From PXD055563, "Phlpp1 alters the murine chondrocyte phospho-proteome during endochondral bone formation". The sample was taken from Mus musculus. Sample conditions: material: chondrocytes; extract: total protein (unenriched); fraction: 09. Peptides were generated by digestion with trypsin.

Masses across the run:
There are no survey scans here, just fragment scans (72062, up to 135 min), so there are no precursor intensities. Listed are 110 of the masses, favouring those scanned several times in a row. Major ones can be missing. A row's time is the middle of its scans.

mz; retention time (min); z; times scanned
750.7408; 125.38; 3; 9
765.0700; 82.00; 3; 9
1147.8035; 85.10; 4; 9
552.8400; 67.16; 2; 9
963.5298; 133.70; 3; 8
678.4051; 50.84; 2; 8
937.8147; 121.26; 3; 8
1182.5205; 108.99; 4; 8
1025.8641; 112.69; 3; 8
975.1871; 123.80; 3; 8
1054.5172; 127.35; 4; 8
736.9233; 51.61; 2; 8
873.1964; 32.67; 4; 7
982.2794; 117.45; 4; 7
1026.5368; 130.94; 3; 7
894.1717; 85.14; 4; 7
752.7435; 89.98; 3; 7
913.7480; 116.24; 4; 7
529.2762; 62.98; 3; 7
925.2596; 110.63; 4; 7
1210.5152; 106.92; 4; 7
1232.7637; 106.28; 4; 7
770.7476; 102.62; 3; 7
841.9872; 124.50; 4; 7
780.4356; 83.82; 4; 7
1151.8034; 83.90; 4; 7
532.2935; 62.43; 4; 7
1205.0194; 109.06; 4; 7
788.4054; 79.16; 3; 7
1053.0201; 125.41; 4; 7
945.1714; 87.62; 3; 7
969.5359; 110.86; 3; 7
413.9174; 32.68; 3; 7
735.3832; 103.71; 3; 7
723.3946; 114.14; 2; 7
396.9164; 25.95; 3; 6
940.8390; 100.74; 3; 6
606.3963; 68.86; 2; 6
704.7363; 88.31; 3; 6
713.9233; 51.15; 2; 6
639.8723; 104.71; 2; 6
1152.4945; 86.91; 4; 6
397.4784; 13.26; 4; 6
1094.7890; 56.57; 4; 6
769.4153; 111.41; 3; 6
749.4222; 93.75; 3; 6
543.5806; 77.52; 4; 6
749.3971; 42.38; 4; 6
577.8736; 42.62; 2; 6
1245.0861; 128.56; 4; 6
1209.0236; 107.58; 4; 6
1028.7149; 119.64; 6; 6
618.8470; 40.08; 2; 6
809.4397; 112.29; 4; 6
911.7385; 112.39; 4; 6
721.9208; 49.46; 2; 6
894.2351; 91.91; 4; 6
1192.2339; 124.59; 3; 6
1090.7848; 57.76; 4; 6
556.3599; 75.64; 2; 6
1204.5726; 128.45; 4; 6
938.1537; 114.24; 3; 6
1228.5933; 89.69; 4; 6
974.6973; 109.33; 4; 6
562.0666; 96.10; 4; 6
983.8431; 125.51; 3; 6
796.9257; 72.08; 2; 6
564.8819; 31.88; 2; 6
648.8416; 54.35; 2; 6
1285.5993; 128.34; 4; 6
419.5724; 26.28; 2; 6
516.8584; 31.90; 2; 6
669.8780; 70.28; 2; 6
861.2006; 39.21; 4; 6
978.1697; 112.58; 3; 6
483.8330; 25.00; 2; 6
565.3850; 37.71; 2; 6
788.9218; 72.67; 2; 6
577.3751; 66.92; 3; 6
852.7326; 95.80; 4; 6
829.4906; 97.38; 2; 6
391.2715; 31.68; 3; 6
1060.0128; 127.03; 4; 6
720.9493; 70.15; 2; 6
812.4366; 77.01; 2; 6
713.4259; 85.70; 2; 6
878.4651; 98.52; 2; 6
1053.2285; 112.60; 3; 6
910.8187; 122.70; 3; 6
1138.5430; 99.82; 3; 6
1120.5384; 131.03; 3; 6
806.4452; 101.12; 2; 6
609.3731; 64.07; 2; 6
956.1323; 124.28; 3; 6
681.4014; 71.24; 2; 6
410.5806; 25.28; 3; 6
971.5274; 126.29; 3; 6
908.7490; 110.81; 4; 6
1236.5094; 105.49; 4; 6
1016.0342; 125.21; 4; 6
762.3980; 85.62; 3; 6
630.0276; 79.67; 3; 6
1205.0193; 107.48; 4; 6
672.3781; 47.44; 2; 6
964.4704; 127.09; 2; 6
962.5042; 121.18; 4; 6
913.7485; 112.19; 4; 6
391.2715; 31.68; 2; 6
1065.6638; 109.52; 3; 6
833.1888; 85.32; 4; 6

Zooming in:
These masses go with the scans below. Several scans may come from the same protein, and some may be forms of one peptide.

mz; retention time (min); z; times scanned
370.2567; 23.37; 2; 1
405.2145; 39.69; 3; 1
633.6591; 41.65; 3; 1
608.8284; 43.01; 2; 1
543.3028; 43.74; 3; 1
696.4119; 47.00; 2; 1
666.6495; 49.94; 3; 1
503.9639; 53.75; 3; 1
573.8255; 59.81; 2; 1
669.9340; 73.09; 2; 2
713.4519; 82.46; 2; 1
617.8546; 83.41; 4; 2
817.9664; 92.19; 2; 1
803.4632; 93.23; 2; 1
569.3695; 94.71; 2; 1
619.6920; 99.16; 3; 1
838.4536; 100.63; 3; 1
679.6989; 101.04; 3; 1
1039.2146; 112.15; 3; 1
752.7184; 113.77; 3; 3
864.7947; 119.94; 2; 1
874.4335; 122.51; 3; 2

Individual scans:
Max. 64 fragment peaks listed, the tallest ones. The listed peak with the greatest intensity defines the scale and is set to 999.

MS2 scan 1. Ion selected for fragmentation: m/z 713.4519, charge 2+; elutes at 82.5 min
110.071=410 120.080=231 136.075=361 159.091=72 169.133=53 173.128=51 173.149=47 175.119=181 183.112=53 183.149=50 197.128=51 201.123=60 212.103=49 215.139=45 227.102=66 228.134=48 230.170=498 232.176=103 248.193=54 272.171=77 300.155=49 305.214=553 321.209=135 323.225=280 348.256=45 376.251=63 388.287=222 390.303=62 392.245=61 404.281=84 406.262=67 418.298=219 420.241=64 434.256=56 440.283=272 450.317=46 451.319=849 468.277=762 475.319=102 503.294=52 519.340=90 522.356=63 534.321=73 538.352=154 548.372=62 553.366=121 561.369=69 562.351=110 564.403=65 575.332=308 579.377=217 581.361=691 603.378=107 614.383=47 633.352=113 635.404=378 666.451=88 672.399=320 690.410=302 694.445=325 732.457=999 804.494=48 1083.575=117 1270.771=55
Candidate peptides:
- (tmtpro)-YLLPPSK(tmtpro), confident
From: tRNA (34-2'-O)-methyltransferase regulator WDR6 (Wdr6, Q99ME2)
Fragment matches:
ion	m/z
y1	451.319
y2	538.352
y3	635.404
y4	732.457
b1	468.277
b2	581.361
b3	694.445
a1	440.283
a2	553.366
a3	666.451
immonium Y	136.075
intact tag	305.214

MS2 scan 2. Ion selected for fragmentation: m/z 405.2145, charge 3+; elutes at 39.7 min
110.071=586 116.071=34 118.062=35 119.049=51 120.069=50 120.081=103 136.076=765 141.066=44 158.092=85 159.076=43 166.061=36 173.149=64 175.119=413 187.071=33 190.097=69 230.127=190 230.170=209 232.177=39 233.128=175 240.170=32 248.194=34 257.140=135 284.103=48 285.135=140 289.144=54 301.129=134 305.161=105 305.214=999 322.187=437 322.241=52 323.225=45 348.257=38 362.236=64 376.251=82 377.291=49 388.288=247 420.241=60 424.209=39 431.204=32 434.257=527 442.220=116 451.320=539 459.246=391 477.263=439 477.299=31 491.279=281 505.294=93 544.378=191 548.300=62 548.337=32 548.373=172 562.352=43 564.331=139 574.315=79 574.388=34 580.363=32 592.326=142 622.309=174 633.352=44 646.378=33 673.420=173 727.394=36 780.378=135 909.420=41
Candidate peptides:
- (tmtpro)-EGTYHFR, confident
From: Alanine aminotransferase 2 (Gpt2, Q8BGT5) (or a close relative)
Fragment matches:
ion	m/z
y1	175.119
y2	322.187
y3	459.246
y3^2+	230.127
y4	622.309
y6	780.378
b1	434.257
b2	491.279
b3	592.326
y1-NH3	158.092
y2-NH3	305.161
y3-NH3	442.220
b3-H2O	574.315
a3	564.331
int(GT-H2O)	141.066
int(GT)	159.076
int(HF-CO)	257.140
int(HF)	285.135
int(YH)	301.129
immonium H	110.071
immonium F	120.081
immonium Y	136.076
intact tag	305.214

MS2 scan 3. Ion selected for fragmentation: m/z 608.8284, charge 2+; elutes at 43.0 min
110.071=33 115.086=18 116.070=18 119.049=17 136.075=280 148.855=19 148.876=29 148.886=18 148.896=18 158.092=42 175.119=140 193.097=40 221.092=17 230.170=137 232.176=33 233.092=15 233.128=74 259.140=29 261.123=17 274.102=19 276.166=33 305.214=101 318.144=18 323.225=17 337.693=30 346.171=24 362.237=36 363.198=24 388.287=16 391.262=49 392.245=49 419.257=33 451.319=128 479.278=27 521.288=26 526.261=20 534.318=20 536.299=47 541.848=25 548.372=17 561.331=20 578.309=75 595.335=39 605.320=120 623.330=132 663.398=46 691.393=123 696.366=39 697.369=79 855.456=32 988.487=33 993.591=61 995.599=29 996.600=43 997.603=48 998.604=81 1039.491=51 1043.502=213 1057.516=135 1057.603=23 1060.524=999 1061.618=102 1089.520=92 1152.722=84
Candidate peptides:
- (tmtpro)-SEGLYSTR, confident
From: Cytosolic phospholipase A2 (Pla2g4a, P47713)
Fragment matches:
ion	m/z
y1	175.119
y2	276.166
y3	363.198
y4	526.261
y6	696.366
b1	392.245
b2	521.288
b3	578.309
b4	691.393
y1-NH3	158.092
y2-NH3	259.140
y3-NH3	346.171
a4	663.398
immonium Y	136.075
intact tag	305.214

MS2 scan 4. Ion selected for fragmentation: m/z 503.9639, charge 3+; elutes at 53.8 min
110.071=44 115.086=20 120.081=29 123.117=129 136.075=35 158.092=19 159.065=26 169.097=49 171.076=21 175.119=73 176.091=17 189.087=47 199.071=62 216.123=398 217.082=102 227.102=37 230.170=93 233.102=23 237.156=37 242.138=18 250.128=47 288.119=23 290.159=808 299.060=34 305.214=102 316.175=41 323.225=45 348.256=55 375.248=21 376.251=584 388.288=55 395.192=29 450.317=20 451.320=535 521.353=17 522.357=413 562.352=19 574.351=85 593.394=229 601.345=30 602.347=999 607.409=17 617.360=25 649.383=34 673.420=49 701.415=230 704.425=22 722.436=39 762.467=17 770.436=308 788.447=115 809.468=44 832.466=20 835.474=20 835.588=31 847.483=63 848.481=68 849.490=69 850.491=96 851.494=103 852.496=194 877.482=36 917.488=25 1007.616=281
Candidate peptides:
- (tmtpro)-APEVSEAAK(tmtpro), confident
From: Melanoma-associated antigen D1 (Maged2, Q9ER67)
Fragment matches:
ion	m/z
y1	451.320
y2	522.357
y3	593.394
y4	722.436
y5	809.468
b1	376.251
b3	602.347
b4	701.415
b5	788.447
b6	917.488
y4-H2O	704.425
b5-H2O	770.436
a1	348.256
a3	574.351
a4	673.420
int(SE-CO)	189.087
int(SE-H2O)	199.071
int(SE)	217.082
int(PE)	227.102
int(SEA)	288.119
intact tag	305.214

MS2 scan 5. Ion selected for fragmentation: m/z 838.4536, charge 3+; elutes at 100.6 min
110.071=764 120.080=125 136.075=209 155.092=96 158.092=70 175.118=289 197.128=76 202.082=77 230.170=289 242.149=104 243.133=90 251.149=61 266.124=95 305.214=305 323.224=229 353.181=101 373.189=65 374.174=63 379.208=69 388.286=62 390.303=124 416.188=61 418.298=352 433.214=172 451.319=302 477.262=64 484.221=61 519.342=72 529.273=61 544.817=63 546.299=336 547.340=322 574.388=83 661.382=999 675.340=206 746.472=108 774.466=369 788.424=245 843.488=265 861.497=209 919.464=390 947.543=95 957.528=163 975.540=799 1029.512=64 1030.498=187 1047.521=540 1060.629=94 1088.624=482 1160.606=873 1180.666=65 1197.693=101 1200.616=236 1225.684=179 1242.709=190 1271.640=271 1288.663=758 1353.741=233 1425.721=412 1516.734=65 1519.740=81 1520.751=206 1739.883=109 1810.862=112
Candidate peptides:
- (tmtpro)-IENISNLHQLQMLELGSNR, confident
From: Protein phosphatase 1 regulatory subunit 7 (Ppp1r7, Q3UM45)
Fragment matches:
ion	m/z
y1	175.118
y4	433.214
y5	546.299
y6	675.340
y7	788.424
y8	919.464
y9	1047.521
y10	1160.606
y11	1288.663
y12	1425.721
y15	1739.883
b1	418.298
b2	547.340
b3	661.382
b4	774.466
b5	861.497
b6	975.540
b7	1088.624
b8	1225.684
b9	1353.741
y1-NH3	158.092
y4-NH3	416.188
y5-NH3	529.273
y9-H2O	1029.512
y9-NH3	1030.498
y11-NH3	1271.640
b5-H2O	843.488
b6-H2O	957.528
a1	390.303
a2	519.342
a4	746.472
a6	947.543
a7	1060.629
a8	1197.693
int(SN)	202.082
int(QL)	242.149
int(LE)	243.133
int(LH)	251.149
int(HQ)	266.124
int(LQM)	373.189
int(MLE)	374.174
int(LHQ)	379.208
immonium H	110.071
intact tag	305.214

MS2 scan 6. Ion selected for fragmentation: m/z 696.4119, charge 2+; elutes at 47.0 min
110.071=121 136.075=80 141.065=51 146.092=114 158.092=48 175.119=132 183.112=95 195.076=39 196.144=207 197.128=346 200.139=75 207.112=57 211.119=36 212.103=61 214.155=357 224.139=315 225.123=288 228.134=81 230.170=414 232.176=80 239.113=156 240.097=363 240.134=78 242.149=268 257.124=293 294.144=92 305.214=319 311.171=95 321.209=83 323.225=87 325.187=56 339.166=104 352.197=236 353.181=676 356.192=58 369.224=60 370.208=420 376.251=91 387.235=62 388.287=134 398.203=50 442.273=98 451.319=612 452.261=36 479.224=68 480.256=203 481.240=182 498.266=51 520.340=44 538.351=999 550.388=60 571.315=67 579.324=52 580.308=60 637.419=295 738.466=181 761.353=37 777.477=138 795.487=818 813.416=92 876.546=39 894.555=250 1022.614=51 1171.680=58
Candidate peptides:
- QLQQVGTVSK(tmtpro), confident
From: Mitochondrial amidoxime reducing component 2 (Mtarc2, Q922Q1)
Fragment matches:
ion	m/z
y1	451.319
y2	538.351
y3	637.419
y4	738.466
y5	795.487
y6	894.555
y7	1022.614
b2	242.149
b3	370.208
b4	498.266
y2-H2O	520.340
y5-H2O	777.477
y6-H2O	876.546
b2-H2O	224.139
b2-NH3	225.123
b3-H2O	352.197
b3-NH3	353.181
b4-H2O	480.256
b4-NH3	481.240
b5-H2O	579.324
b5-NH3	580.308
a2	214.155
int(QV-CO)	200.139
int(QV)	228.134
int(QQ)	257.124
int(QQV)	356.192
intact tag	305.214

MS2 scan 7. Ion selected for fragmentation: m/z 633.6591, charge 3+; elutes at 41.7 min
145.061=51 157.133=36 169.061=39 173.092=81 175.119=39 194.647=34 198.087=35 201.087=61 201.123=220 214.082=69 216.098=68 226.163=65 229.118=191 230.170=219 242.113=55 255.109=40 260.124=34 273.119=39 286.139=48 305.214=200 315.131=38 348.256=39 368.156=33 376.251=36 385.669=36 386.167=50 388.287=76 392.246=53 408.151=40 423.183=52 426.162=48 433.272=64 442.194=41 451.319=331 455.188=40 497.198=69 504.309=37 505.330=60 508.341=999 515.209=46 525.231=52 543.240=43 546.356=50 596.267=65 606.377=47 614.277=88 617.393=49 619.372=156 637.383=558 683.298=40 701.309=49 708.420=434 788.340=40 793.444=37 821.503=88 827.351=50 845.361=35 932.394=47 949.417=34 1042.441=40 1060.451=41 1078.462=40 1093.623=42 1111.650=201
Candidate peptides:
- VEGSSTASSGSQLAEGK(tmtpro), confident
From: Constitutive coactivator of PPAR-gamma-like protein 1 (FAM120A, Q6A0A9)
Fragment matches:
ion	m/z
y1	451.319
y1^2+	226.163
y2	508.341
y3	637.383
y4	708.420
y5	821.503
y8	1093.623
b2	229.118
b3	286.139
b12	1078.462
y3-H2O	619.372
b5-H2O	442.194
b6-H2O	543.240
b7-H2O	614.277
b8-H2O	701.309
b9-H2O	788.340
b10-H2O	845.361
b11-H2O	932.394
b12-H2O	1060.451
a2	201.123
int(GS)	145.061
int(TA)	173.092
int(SQ-H2O)	198.087
int(AE)	201.087
int(SQ)	216.098
int(STA-H2O)	242.113
int(GSQ-H2O)	255.109
int(STA)	260.124
int(GSQ)	273.119
intact tag	305.214

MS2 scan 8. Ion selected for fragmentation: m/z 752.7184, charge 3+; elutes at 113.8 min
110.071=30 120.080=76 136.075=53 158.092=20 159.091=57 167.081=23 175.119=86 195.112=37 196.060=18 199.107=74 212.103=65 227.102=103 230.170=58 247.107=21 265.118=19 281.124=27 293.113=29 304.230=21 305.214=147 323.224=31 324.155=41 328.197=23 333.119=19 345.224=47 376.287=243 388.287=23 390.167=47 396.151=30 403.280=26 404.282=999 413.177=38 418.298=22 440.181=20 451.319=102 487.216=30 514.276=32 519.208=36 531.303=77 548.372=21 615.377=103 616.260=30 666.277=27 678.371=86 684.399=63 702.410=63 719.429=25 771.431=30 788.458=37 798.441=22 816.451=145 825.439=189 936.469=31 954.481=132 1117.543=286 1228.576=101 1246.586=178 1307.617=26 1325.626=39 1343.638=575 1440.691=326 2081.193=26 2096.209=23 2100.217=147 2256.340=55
Candidate peptides:
- (tmtpro)-VPNSNPPEYEFFWGLR, confident
From: Melanoma-associated antigen D1 (Maged2, Q9ER67)
Fragment matches:
ion	m/z
y1	175.119
y3	345.224
y4	531.303
y5	678.371
y6	825.439
y7	954.481
y8	1117.543
y9	1246.586
y10	1343.638
y11	1440.691
b1	404.282
b3	615.377
b4	702.410
b5	816.451
y1-NH3	158.092
y3-NH3	328.197
y4-NH3	514.276
y7-H2O	936.469
y9-H2O	1228.576
y10-H2O	1325.626
b4-H2O	684.399
b5-H2O	798.441
a1	376.287
a5	788.458
int(PP)	195.112
int(PE-CO)	199.107
int(PN)	212.103
int(PE)	227.102
int(EY-CO)	265.118
int(EY)	293.113
int(PPE)	324.155
int(PEY)	390.167
int(PNSN)	413.177
int(YEF)	440.181
int(PPEY)	487.216
int(PEYE)	519.208
int(PPEYE)	616.260
int(PEYEF)	666.277
immonium F	120.080
immonium Y	136.075
immonium W	159.091
intact tag	305.214

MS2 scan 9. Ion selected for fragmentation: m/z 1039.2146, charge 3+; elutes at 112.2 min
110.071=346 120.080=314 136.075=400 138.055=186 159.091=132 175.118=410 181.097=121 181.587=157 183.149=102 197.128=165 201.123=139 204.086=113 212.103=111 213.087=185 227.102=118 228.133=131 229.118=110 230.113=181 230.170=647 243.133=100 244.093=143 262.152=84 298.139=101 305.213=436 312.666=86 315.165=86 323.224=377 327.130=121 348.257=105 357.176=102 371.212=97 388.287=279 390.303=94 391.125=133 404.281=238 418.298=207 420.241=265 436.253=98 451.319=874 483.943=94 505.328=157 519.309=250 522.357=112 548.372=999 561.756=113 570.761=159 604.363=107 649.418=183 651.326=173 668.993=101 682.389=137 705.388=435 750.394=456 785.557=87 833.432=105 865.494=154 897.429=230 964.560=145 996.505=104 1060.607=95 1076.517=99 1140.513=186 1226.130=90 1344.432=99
Candidate peptides:
- (tmtpro)-DSGSVM(ox)QDLLTVTQNLEVSETPK(tmtpro), fairly confident
From: Melanoma-associated antigen D1 (Maged2, Q9ER67)
Fragment matches:
ion	m/z
y1	451.319
y2	548.372
y3	649.418
y5	865.494
y6	964.560
b1	420.241
b4	651.326
b5	750.394
b6	897.429
b8	1140.513
b6-CH4SO	833.432
b8-CH4SO	1076.517
int(QDL)	357.176
int(M(ox)QD)	391.125
intact tag	305.213

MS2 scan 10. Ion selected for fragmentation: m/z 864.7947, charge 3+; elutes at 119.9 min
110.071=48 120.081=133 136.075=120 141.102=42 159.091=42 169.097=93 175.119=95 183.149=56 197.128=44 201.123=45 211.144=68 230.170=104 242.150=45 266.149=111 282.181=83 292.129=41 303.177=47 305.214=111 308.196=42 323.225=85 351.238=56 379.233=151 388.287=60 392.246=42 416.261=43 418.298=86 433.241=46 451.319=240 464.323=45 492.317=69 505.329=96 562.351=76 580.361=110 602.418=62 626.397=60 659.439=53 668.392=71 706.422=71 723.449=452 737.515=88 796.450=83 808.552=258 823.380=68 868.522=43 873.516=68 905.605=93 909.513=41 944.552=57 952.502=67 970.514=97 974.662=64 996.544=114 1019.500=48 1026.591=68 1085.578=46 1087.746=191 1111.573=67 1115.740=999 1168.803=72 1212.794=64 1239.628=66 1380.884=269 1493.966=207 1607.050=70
Candidate peptides:
- (tmtpro)-SIYQSSPLFGMYFSVEK(tmtpro) isolated at M+1, fairly confident
From: Mitochondrial amidoxime reducing component 2 (Mtarc2, Q922Q1)
Fragment matches:
ion	m/z
y1	451.319
y2	580.361
b1	392.246
b2	505.329
b3	668.392
b4	796.450
b6	970.514
y2-H2O	562.351
b6-H2O	952.502
immonium F	120.081
immonium Y	136.075
intact tag	305.214

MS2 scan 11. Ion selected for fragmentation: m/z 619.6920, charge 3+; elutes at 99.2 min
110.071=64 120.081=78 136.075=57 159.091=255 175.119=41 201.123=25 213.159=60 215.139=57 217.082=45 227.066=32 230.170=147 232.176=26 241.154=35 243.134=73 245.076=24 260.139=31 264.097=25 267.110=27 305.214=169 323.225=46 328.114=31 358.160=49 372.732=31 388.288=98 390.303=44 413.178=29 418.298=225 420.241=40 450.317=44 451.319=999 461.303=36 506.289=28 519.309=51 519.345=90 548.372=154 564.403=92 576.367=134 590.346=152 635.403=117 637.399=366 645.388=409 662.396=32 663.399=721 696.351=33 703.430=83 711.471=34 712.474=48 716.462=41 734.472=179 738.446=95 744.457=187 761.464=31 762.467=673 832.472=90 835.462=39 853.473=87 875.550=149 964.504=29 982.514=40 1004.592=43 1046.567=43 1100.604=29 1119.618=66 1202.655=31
Candidate peptides:
- (tmtpro)-LTGSVLEDTWK(tmtpro), confident
From: Polyadenylate-binding protein-interacting protein 1 (Paip1, Q8VE62)
Fragment matches:
ion	m/z
y1	451.319
y2	637.399
y3	738.446
y4	853.473
y5	982.514
b1	418.298
b2	519.345
b3	576.367
b4	663.399
b5	762.467
b6	875.550
b7	1004.592
b8	1119.618
y4-H2O	835.462
y5-H2O	964.504
b4-H2O	645.388
b5-H2O	744.457
b9-H2O	1202.655
a1	390.303
a3	548.372
a4	635.403
a5	734.472
int(VL)	213.159
int(LE-CO)	215.139
int(DT)	217.082
int(ED-H2O)	227.066
int(LE)	243.134
int(ED)	245.076
int(LED)	358.160
immonium W	159.091
intact tag	305.214

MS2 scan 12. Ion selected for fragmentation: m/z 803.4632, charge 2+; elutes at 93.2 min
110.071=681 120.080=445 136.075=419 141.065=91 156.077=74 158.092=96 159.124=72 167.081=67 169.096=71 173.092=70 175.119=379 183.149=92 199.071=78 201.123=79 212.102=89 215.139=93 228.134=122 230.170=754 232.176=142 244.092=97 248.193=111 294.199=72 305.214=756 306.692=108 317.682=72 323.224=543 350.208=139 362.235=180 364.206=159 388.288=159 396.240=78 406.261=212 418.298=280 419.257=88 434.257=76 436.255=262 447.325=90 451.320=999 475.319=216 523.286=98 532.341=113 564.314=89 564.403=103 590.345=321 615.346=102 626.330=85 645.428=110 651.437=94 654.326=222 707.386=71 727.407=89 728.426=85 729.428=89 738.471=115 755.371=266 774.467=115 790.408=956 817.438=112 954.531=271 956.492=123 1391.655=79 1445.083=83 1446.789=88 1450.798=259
Candidate peptides:
- (tmtpro)-MSMTLSSLK(tmtpro), confident
From: Cytosolic phospholipase A2 (Pla2g4a, P47713)
Fragment matches:
ion	m/z
y1	451.320
y2	564.403
y3	651.437
y4	738.471
b1	436.255
b2	523.286
b3	654.326
b4	755.371
a3	626.330
intact tag	305.214

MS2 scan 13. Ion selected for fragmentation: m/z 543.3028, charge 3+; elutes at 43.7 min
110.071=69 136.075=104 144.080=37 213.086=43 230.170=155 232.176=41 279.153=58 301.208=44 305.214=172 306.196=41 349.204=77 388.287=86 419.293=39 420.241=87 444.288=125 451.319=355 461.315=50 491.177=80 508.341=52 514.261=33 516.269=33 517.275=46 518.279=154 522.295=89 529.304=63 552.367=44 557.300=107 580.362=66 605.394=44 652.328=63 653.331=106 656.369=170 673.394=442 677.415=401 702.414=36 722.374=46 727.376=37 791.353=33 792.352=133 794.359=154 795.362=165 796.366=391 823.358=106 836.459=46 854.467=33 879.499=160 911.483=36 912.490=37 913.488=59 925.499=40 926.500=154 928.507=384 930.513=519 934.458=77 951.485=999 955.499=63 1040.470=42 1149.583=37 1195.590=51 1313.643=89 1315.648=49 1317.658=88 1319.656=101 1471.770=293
Candidate peptides:
- (tmtpro)-RPDYDPEK(tmtpro), confident
From: Conserved oligomeric Golgi complex subunit 5 (Cog5, Q8C0L8)
Fragment matches:
ion	m/z
y1	451.319
y2	580.362
y3	677.415
y5	955.499
b1	461.315
b3	673.394
b4	836.459
b5	951.485
y7-H2O	1149.583
b3-NH3	656.369
b5-NH3	934.458
int(PDYD)	491.177
immonium Y	136.075
intact tag	305.214

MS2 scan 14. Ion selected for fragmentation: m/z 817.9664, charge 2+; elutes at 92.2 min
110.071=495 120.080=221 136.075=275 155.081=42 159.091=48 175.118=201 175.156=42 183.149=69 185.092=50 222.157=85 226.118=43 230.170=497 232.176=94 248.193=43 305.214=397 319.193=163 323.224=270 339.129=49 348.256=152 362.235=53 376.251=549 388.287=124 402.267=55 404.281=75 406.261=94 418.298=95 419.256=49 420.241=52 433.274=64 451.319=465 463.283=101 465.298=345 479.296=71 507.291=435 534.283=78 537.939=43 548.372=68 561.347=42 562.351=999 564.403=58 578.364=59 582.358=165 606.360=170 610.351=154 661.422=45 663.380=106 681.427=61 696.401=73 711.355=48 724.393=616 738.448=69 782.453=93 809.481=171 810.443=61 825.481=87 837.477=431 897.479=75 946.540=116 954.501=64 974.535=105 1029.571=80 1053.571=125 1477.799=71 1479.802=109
Candidate peptides:
- (tmtpro)-AMVGFSGVMK(tmtpro), confident
From: Cytosolic phospholipase A2 (Pla2g4a, P47713)
Fragment matches:
ion	m/z
y1	451.319
y2	582.358
y3	681.427
y4	738.448
y5	825.481
y7	1029.571
b1	376.251
b2	507.291
b3	606.360
b4	663.380
b5	810.443
b6	897.479
b7	954.501
b8	1053.571
a1	348.256
a2	479.296
a3	578.364
a5	782.453
immonium F	120.080
intact tag	305.214

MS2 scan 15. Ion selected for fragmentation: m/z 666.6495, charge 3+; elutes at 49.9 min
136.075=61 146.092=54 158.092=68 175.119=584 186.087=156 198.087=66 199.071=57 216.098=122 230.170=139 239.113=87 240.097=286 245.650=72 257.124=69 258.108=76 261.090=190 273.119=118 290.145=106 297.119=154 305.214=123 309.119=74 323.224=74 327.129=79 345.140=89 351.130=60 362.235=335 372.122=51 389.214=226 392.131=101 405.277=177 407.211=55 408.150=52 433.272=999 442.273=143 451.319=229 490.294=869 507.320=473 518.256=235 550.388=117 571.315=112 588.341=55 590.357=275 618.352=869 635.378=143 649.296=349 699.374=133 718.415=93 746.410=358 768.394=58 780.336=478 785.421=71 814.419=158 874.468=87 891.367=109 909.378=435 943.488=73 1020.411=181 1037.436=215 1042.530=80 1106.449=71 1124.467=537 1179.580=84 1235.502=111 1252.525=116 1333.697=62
Candidate peptides:
- (tmtpro)-GAGQQQSQEMMEVDR, confident
From: Protein phosphatase 1 regulatory subunit 7 (Ppp1r7, Q3UM45)
Fragment matches:
ion	m/z
y1	175.119
y2	290.145
y3	389.214
y4	518.256
y5	649.296
y6	780.336
y7	909.378
y8	1037.436
y9	1124.467
y10	1252.525
b1	362.235
b2	433.272
b3	490.294
b4	618.352
b5	746.410
b6	874.468
y1-NH3	158.092
y2-NH3	273.119
y7-H2O	891.367
y8-NH3	1020.411
y9-H2O	1106.449
y10-NH3	1235.502
b7-H2O	943.488
a2	405.277
a4	590.357
a5	718.415
int(GQ)	186.087
int(QS-H2O)	198.087
int(QS)	216.098
int(QE-H2O)	240.097
int(QQ)	257.124
int(QE)	258.108
int(EM)	261.090
int(SQE-H2O)	327.129
int(SQE)	345.140
int(EMM)	392.131
intact tag	305.214

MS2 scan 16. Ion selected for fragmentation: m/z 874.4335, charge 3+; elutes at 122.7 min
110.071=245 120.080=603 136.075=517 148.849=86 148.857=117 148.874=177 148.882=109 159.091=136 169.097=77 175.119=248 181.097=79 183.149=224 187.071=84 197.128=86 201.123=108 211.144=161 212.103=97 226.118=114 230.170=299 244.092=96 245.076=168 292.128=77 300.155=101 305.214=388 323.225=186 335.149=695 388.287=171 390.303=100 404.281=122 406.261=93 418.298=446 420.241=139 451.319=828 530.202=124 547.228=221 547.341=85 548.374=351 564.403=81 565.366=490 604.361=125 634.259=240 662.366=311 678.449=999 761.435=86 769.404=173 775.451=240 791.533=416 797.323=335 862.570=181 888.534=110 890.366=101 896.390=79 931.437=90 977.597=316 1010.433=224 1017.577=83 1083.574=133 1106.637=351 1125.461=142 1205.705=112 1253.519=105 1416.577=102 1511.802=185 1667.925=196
Candidate peptides:
- (tmtpro)-LFLLADEVYQDNVYSPDC(cam)R, confident
From: Alanine aminotransferase 2 (Gpt2, Q8BGT5)
Fragment matches:
ion	m/z
y1	175.119
y2	335.149
y4	547.228
y5	634.259
y6	797.323
y7	896.390
y8	1010.433
y9	1125.461
y10	1253.519
y11	1416.577
b1	418.298
b2	565.366
b3	678.449
b4	791.533
b5	862.570
b6	977.597
b7	1106.637
b8	1205.705
y4-NH3	530.202
a1	390.303
int(AD)	187.071
int(QD)	244.092
int(DE)	245.076
int(YQ)	292.128
int(LAD)	300.155
immonium F	120.080
immonium Y	136.075
intact tag	305.214

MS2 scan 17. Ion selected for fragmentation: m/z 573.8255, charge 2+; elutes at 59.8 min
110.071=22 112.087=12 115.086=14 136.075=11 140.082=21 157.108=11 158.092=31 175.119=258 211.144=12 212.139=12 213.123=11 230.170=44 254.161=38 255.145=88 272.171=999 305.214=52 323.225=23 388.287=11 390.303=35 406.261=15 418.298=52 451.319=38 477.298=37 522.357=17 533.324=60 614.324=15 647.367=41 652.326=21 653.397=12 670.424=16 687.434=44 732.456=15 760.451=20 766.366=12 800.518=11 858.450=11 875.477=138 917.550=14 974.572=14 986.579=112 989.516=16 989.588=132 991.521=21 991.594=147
Candidate peptides:
- (tmtpro)-IDNLDPR, confident
From: Constitutive coactivator of PPAR-gamma-like protein 1 (FAM120A, Q6A0A9)
Fragment matches:
ion	m/z
y1	175.119
y2	272.171
y5	614.324
b1	418.298
b2	533.324
b3	647.367
b4	760.451
b5	875.477
y1-H2O	157.108
y1-NH3	158.092
y2-H2O	254.161
y2-NH3	255.145
b5-NH3	858.450
a1	390.303
a4	732.456
immonium R-NH3	112.087
intact tag	305.214

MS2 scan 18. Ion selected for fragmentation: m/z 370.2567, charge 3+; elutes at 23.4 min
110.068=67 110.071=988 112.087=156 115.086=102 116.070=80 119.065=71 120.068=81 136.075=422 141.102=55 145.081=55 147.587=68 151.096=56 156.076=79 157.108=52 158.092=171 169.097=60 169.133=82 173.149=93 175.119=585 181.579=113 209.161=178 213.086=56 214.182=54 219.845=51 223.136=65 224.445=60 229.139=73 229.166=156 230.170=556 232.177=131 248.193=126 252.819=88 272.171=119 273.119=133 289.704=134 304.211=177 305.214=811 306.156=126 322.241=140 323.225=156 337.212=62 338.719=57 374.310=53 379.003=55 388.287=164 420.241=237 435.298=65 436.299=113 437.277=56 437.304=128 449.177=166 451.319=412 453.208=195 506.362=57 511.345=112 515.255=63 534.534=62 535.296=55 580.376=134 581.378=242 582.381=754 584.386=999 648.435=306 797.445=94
Candidate peptides: no peptide assigned

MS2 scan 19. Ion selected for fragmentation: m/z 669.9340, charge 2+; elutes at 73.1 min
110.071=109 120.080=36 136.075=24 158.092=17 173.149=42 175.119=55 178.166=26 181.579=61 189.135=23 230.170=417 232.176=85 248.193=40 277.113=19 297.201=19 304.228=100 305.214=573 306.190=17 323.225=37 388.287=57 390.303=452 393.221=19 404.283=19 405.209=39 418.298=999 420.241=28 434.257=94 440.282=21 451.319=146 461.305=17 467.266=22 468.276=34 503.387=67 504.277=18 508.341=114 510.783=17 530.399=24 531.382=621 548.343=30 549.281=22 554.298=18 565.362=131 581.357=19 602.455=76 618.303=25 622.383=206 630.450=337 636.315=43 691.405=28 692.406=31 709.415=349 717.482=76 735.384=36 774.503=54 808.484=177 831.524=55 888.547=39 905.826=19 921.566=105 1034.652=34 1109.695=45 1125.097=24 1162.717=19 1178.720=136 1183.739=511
Candidate peptides:
- (tmtpro)-LLVSGGGK(tmtpro), confident
From: Alanine aminotransferase 2 (Gpt2, Q8BGT5)
Fragment matches:
ion	m/z
y1	451.319
y2	508.341
y3	565.362
y4	622.383
y5	709.415
y6	808.484
y7	921.566
b1	418.298
b2	531.382
b3	630.450
b4	717.482
b5	774.503
b6	831.524
b7	888.547
y5-H2O	691.405
a1	390.303
a2	503.387
a3	602.455
intact tag	305.214

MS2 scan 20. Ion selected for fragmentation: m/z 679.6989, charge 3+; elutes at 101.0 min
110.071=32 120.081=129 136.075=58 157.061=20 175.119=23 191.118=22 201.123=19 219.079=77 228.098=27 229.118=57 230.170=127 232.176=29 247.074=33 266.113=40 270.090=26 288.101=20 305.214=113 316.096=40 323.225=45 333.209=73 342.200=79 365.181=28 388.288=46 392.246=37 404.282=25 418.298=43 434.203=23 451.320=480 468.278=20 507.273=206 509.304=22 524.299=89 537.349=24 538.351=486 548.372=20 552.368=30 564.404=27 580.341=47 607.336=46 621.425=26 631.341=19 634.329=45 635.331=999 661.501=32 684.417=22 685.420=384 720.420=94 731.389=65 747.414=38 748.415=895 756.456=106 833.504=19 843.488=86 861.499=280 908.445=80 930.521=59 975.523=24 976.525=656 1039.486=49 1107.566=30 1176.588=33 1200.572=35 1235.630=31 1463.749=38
Candidate peptides:
- (tmtpro)-SDQLLDMSSAFSK(tmtpro), confident
From: Vesicle-associated membrane protein 5 (Vamp5, Q9Z2P8)
Fragment matches:
ion	m/z
y1	451.320
y2	538.351
y3	685.420
y4	756.456
y5	843.488
y6	930.521
y8	1176.588
b1	392.246
b2	507.273
b3	635.331
b4	748.415
b5	861.499
b6	976.525
b7	1107.566
b4-NH3	731.389
a3	607.336
a4	720.420
a5	833.504
int(LD-CO)	201.123
int(MS)	219.079
int(LD)	229.118
int(DM)	247.074
int(LLD)	342.200
immonium F	120.081
intact tag	305.214

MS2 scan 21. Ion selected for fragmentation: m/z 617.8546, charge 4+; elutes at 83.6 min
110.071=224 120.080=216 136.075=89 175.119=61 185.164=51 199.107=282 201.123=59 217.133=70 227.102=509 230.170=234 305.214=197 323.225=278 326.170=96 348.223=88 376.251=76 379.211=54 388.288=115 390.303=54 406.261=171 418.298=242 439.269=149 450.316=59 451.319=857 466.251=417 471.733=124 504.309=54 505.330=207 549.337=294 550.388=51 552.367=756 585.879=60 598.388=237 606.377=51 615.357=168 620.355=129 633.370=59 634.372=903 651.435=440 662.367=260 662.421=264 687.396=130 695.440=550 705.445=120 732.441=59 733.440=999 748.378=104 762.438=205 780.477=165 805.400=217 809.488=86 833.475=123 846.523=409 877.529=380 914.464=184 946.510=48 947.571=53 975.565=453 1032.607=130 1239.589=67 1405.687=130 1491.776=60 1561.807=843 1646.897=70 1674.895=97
Candidate peptides: not identified
Several fragments fit a peptide of similar m/z: (tmtpro)-TVEVLEPEVTK(tmtpro), charge 3, m/z 618.04; its peaks: y1 451.319, b2 505.330, y2 552.367, b3 634.372, y3 651.435, b4 733.440, y4 780.477, b5 846.523, y5 877.529, b6 975.565

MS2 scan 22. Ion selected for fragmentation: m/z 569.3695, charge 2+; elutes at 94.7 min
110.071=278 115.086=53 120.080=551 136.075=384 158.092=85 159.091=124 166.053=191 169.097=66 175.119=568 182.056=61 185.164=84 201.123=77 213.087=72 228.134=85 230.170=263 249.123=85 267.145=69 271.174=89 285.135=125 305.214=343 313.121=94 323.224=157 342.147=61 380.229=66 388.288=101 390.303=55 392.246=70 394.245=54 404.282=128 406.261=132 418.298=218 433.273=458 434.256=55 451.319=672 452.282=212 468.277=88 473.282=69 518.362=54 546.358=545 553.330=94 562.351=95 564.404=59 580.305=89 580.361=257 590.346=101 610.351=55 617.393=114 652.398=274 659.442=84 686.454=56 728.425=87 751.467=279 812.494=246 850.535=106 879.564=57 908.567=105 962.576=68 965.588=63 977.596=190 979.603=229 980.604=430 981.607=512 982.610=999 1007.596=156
Candidate peptides:
- (tmtpro)-FTVVVLR, confident
From: Cytosolic phospholipase A2 (Pla2g4a, P47713)
Fragment matches:
ion	m/z
y1	175.119
y6	686.454
b1	452.282
b2	553.330
b3	652.398
b4	751.467
b5	850.535
y1-NH3	158.092
y2-NH3	271.174
immonium F	120.080
intact tag	305.214

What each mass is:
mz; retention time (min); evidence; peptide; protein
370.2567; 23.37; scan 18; unlabelled; -
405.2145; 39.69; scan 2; (tmtpro)-EGTYHFR; Gpt2 (or a close relative)
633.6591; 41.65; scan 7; VEGSSTASSGSQLAEGK(tmtpro); FAM120A
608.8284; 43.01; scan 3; (tmtpro)-SEGLYSTR; Pla2g4a
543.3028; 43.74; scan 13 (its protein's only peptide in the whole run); (tmtpro)-RPDYDPEK(tmtpro); Cog5 (rests on one peptide)
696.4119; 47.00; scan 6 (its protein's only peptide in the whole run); QLQQVGTVSK(tmtpro); Mtarc2 (rests on one peptide)
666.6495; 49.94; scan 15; (tmtpro)-GAGQQQSQEMMEVDR; Ppp1r7
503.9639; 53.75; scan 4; (tmtpro)-APEVSEAAK(tmtpro); Maged2
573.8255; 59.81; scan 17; (tmtpro)-IDNLDPR; FAM120A
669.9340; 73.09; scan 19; (tmtpro)-LLVSGGGK(tmtpro); Gpt2
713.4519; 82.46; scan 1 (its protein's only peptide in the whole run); (tmtpro)-YLLPPSK(tmtpro); Wdr6 (rests on one peptide)
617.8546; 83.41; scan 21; unlabelled; -
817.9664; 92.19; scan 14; (tmtpro)-AMVGFSGVMK(tmtpro); Pla2g4a
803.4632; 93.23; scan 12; (tmtpro)-MSMTLSSLK(tmtpro); Pla2g4a
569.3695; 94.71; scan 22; (tmtpro)-FTVVVLR; Pla2g4a
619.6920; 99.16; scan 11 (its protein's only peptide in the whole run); (tmtpro)-LTGSVLEDTWK(tmtpro); Paip1 (rests on one peptide)
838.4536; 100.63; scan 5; (tmtpro)-IENISNLHQLQMLELGSNR; Ppp1r7
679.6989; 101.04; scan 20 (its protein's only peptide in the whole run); (tmtpro)-SDQLLDMSSAFSK(tmtpro); Vamp5 (rests on one peptide)
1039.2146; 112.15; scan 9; (tmtpro)-DSGSVM(ox)QDLLTVTQNLEVSETPK(tmtpro); Maged2
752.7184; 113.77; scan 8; (tmtpro)-VPNSNPPEYEFFWGLR; Maged2
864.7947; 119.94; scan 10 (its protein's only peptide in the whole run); (tmtpro)-SIYQSSPLFGMYFSVEK(tmtpro) isolated at M+1; Mtarc2 (rests on one peptide)
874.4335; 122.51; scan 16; (tmtpro)-LFLLADEVYQDNVYSPDC(cam)R; Gpt2

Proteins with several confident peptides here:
- Scans 2, 16 and 19: 3 peptides of Alanine aminotransferase 2 (Gpt2, Q8BGT5). These scans cover residues 196-203, 293-311 and 487-493 of its 522 residues. 1 of the peptides could also come from a close relative.
- Scans 3, 12, 14 and 22: 4 peptides of Cytosolic phospholipase A2 (Pla2g4a, P47713). These scans cover residues 20-26, 178-185, 201-210 and 308-316 of its 748 residues.
- Scans 4, 8 and 9: 3 peptides of Melanoma-associated antigen D1 (Maged2, Q9ER67). These scans cover residues 22-44, 48-56 and 431-446 of its 616 residues.
- Scans 5 and 15: 2 peptides of Protein phosphatase 1 regulatory subunit 7 (Ppp1r7, Q3UM45). These scans cover residues 6-20 and 180-198 of its 361 residues.
- Scans 6 and 10: 2 peptides of Mitochondrial amidoxime reducing component 2 (Mtarc2, Q922Q1). These scans cover residues 50-59 and 307-323 of its 338 residues.
- Scans 7 and 17: 2 peptides of Constitutive coactivator of PPAR-gamma-like protein 1 (FAM120A, Q6A0A9). These scans cover residues 501-517 and 757-763 of its 1112 residues.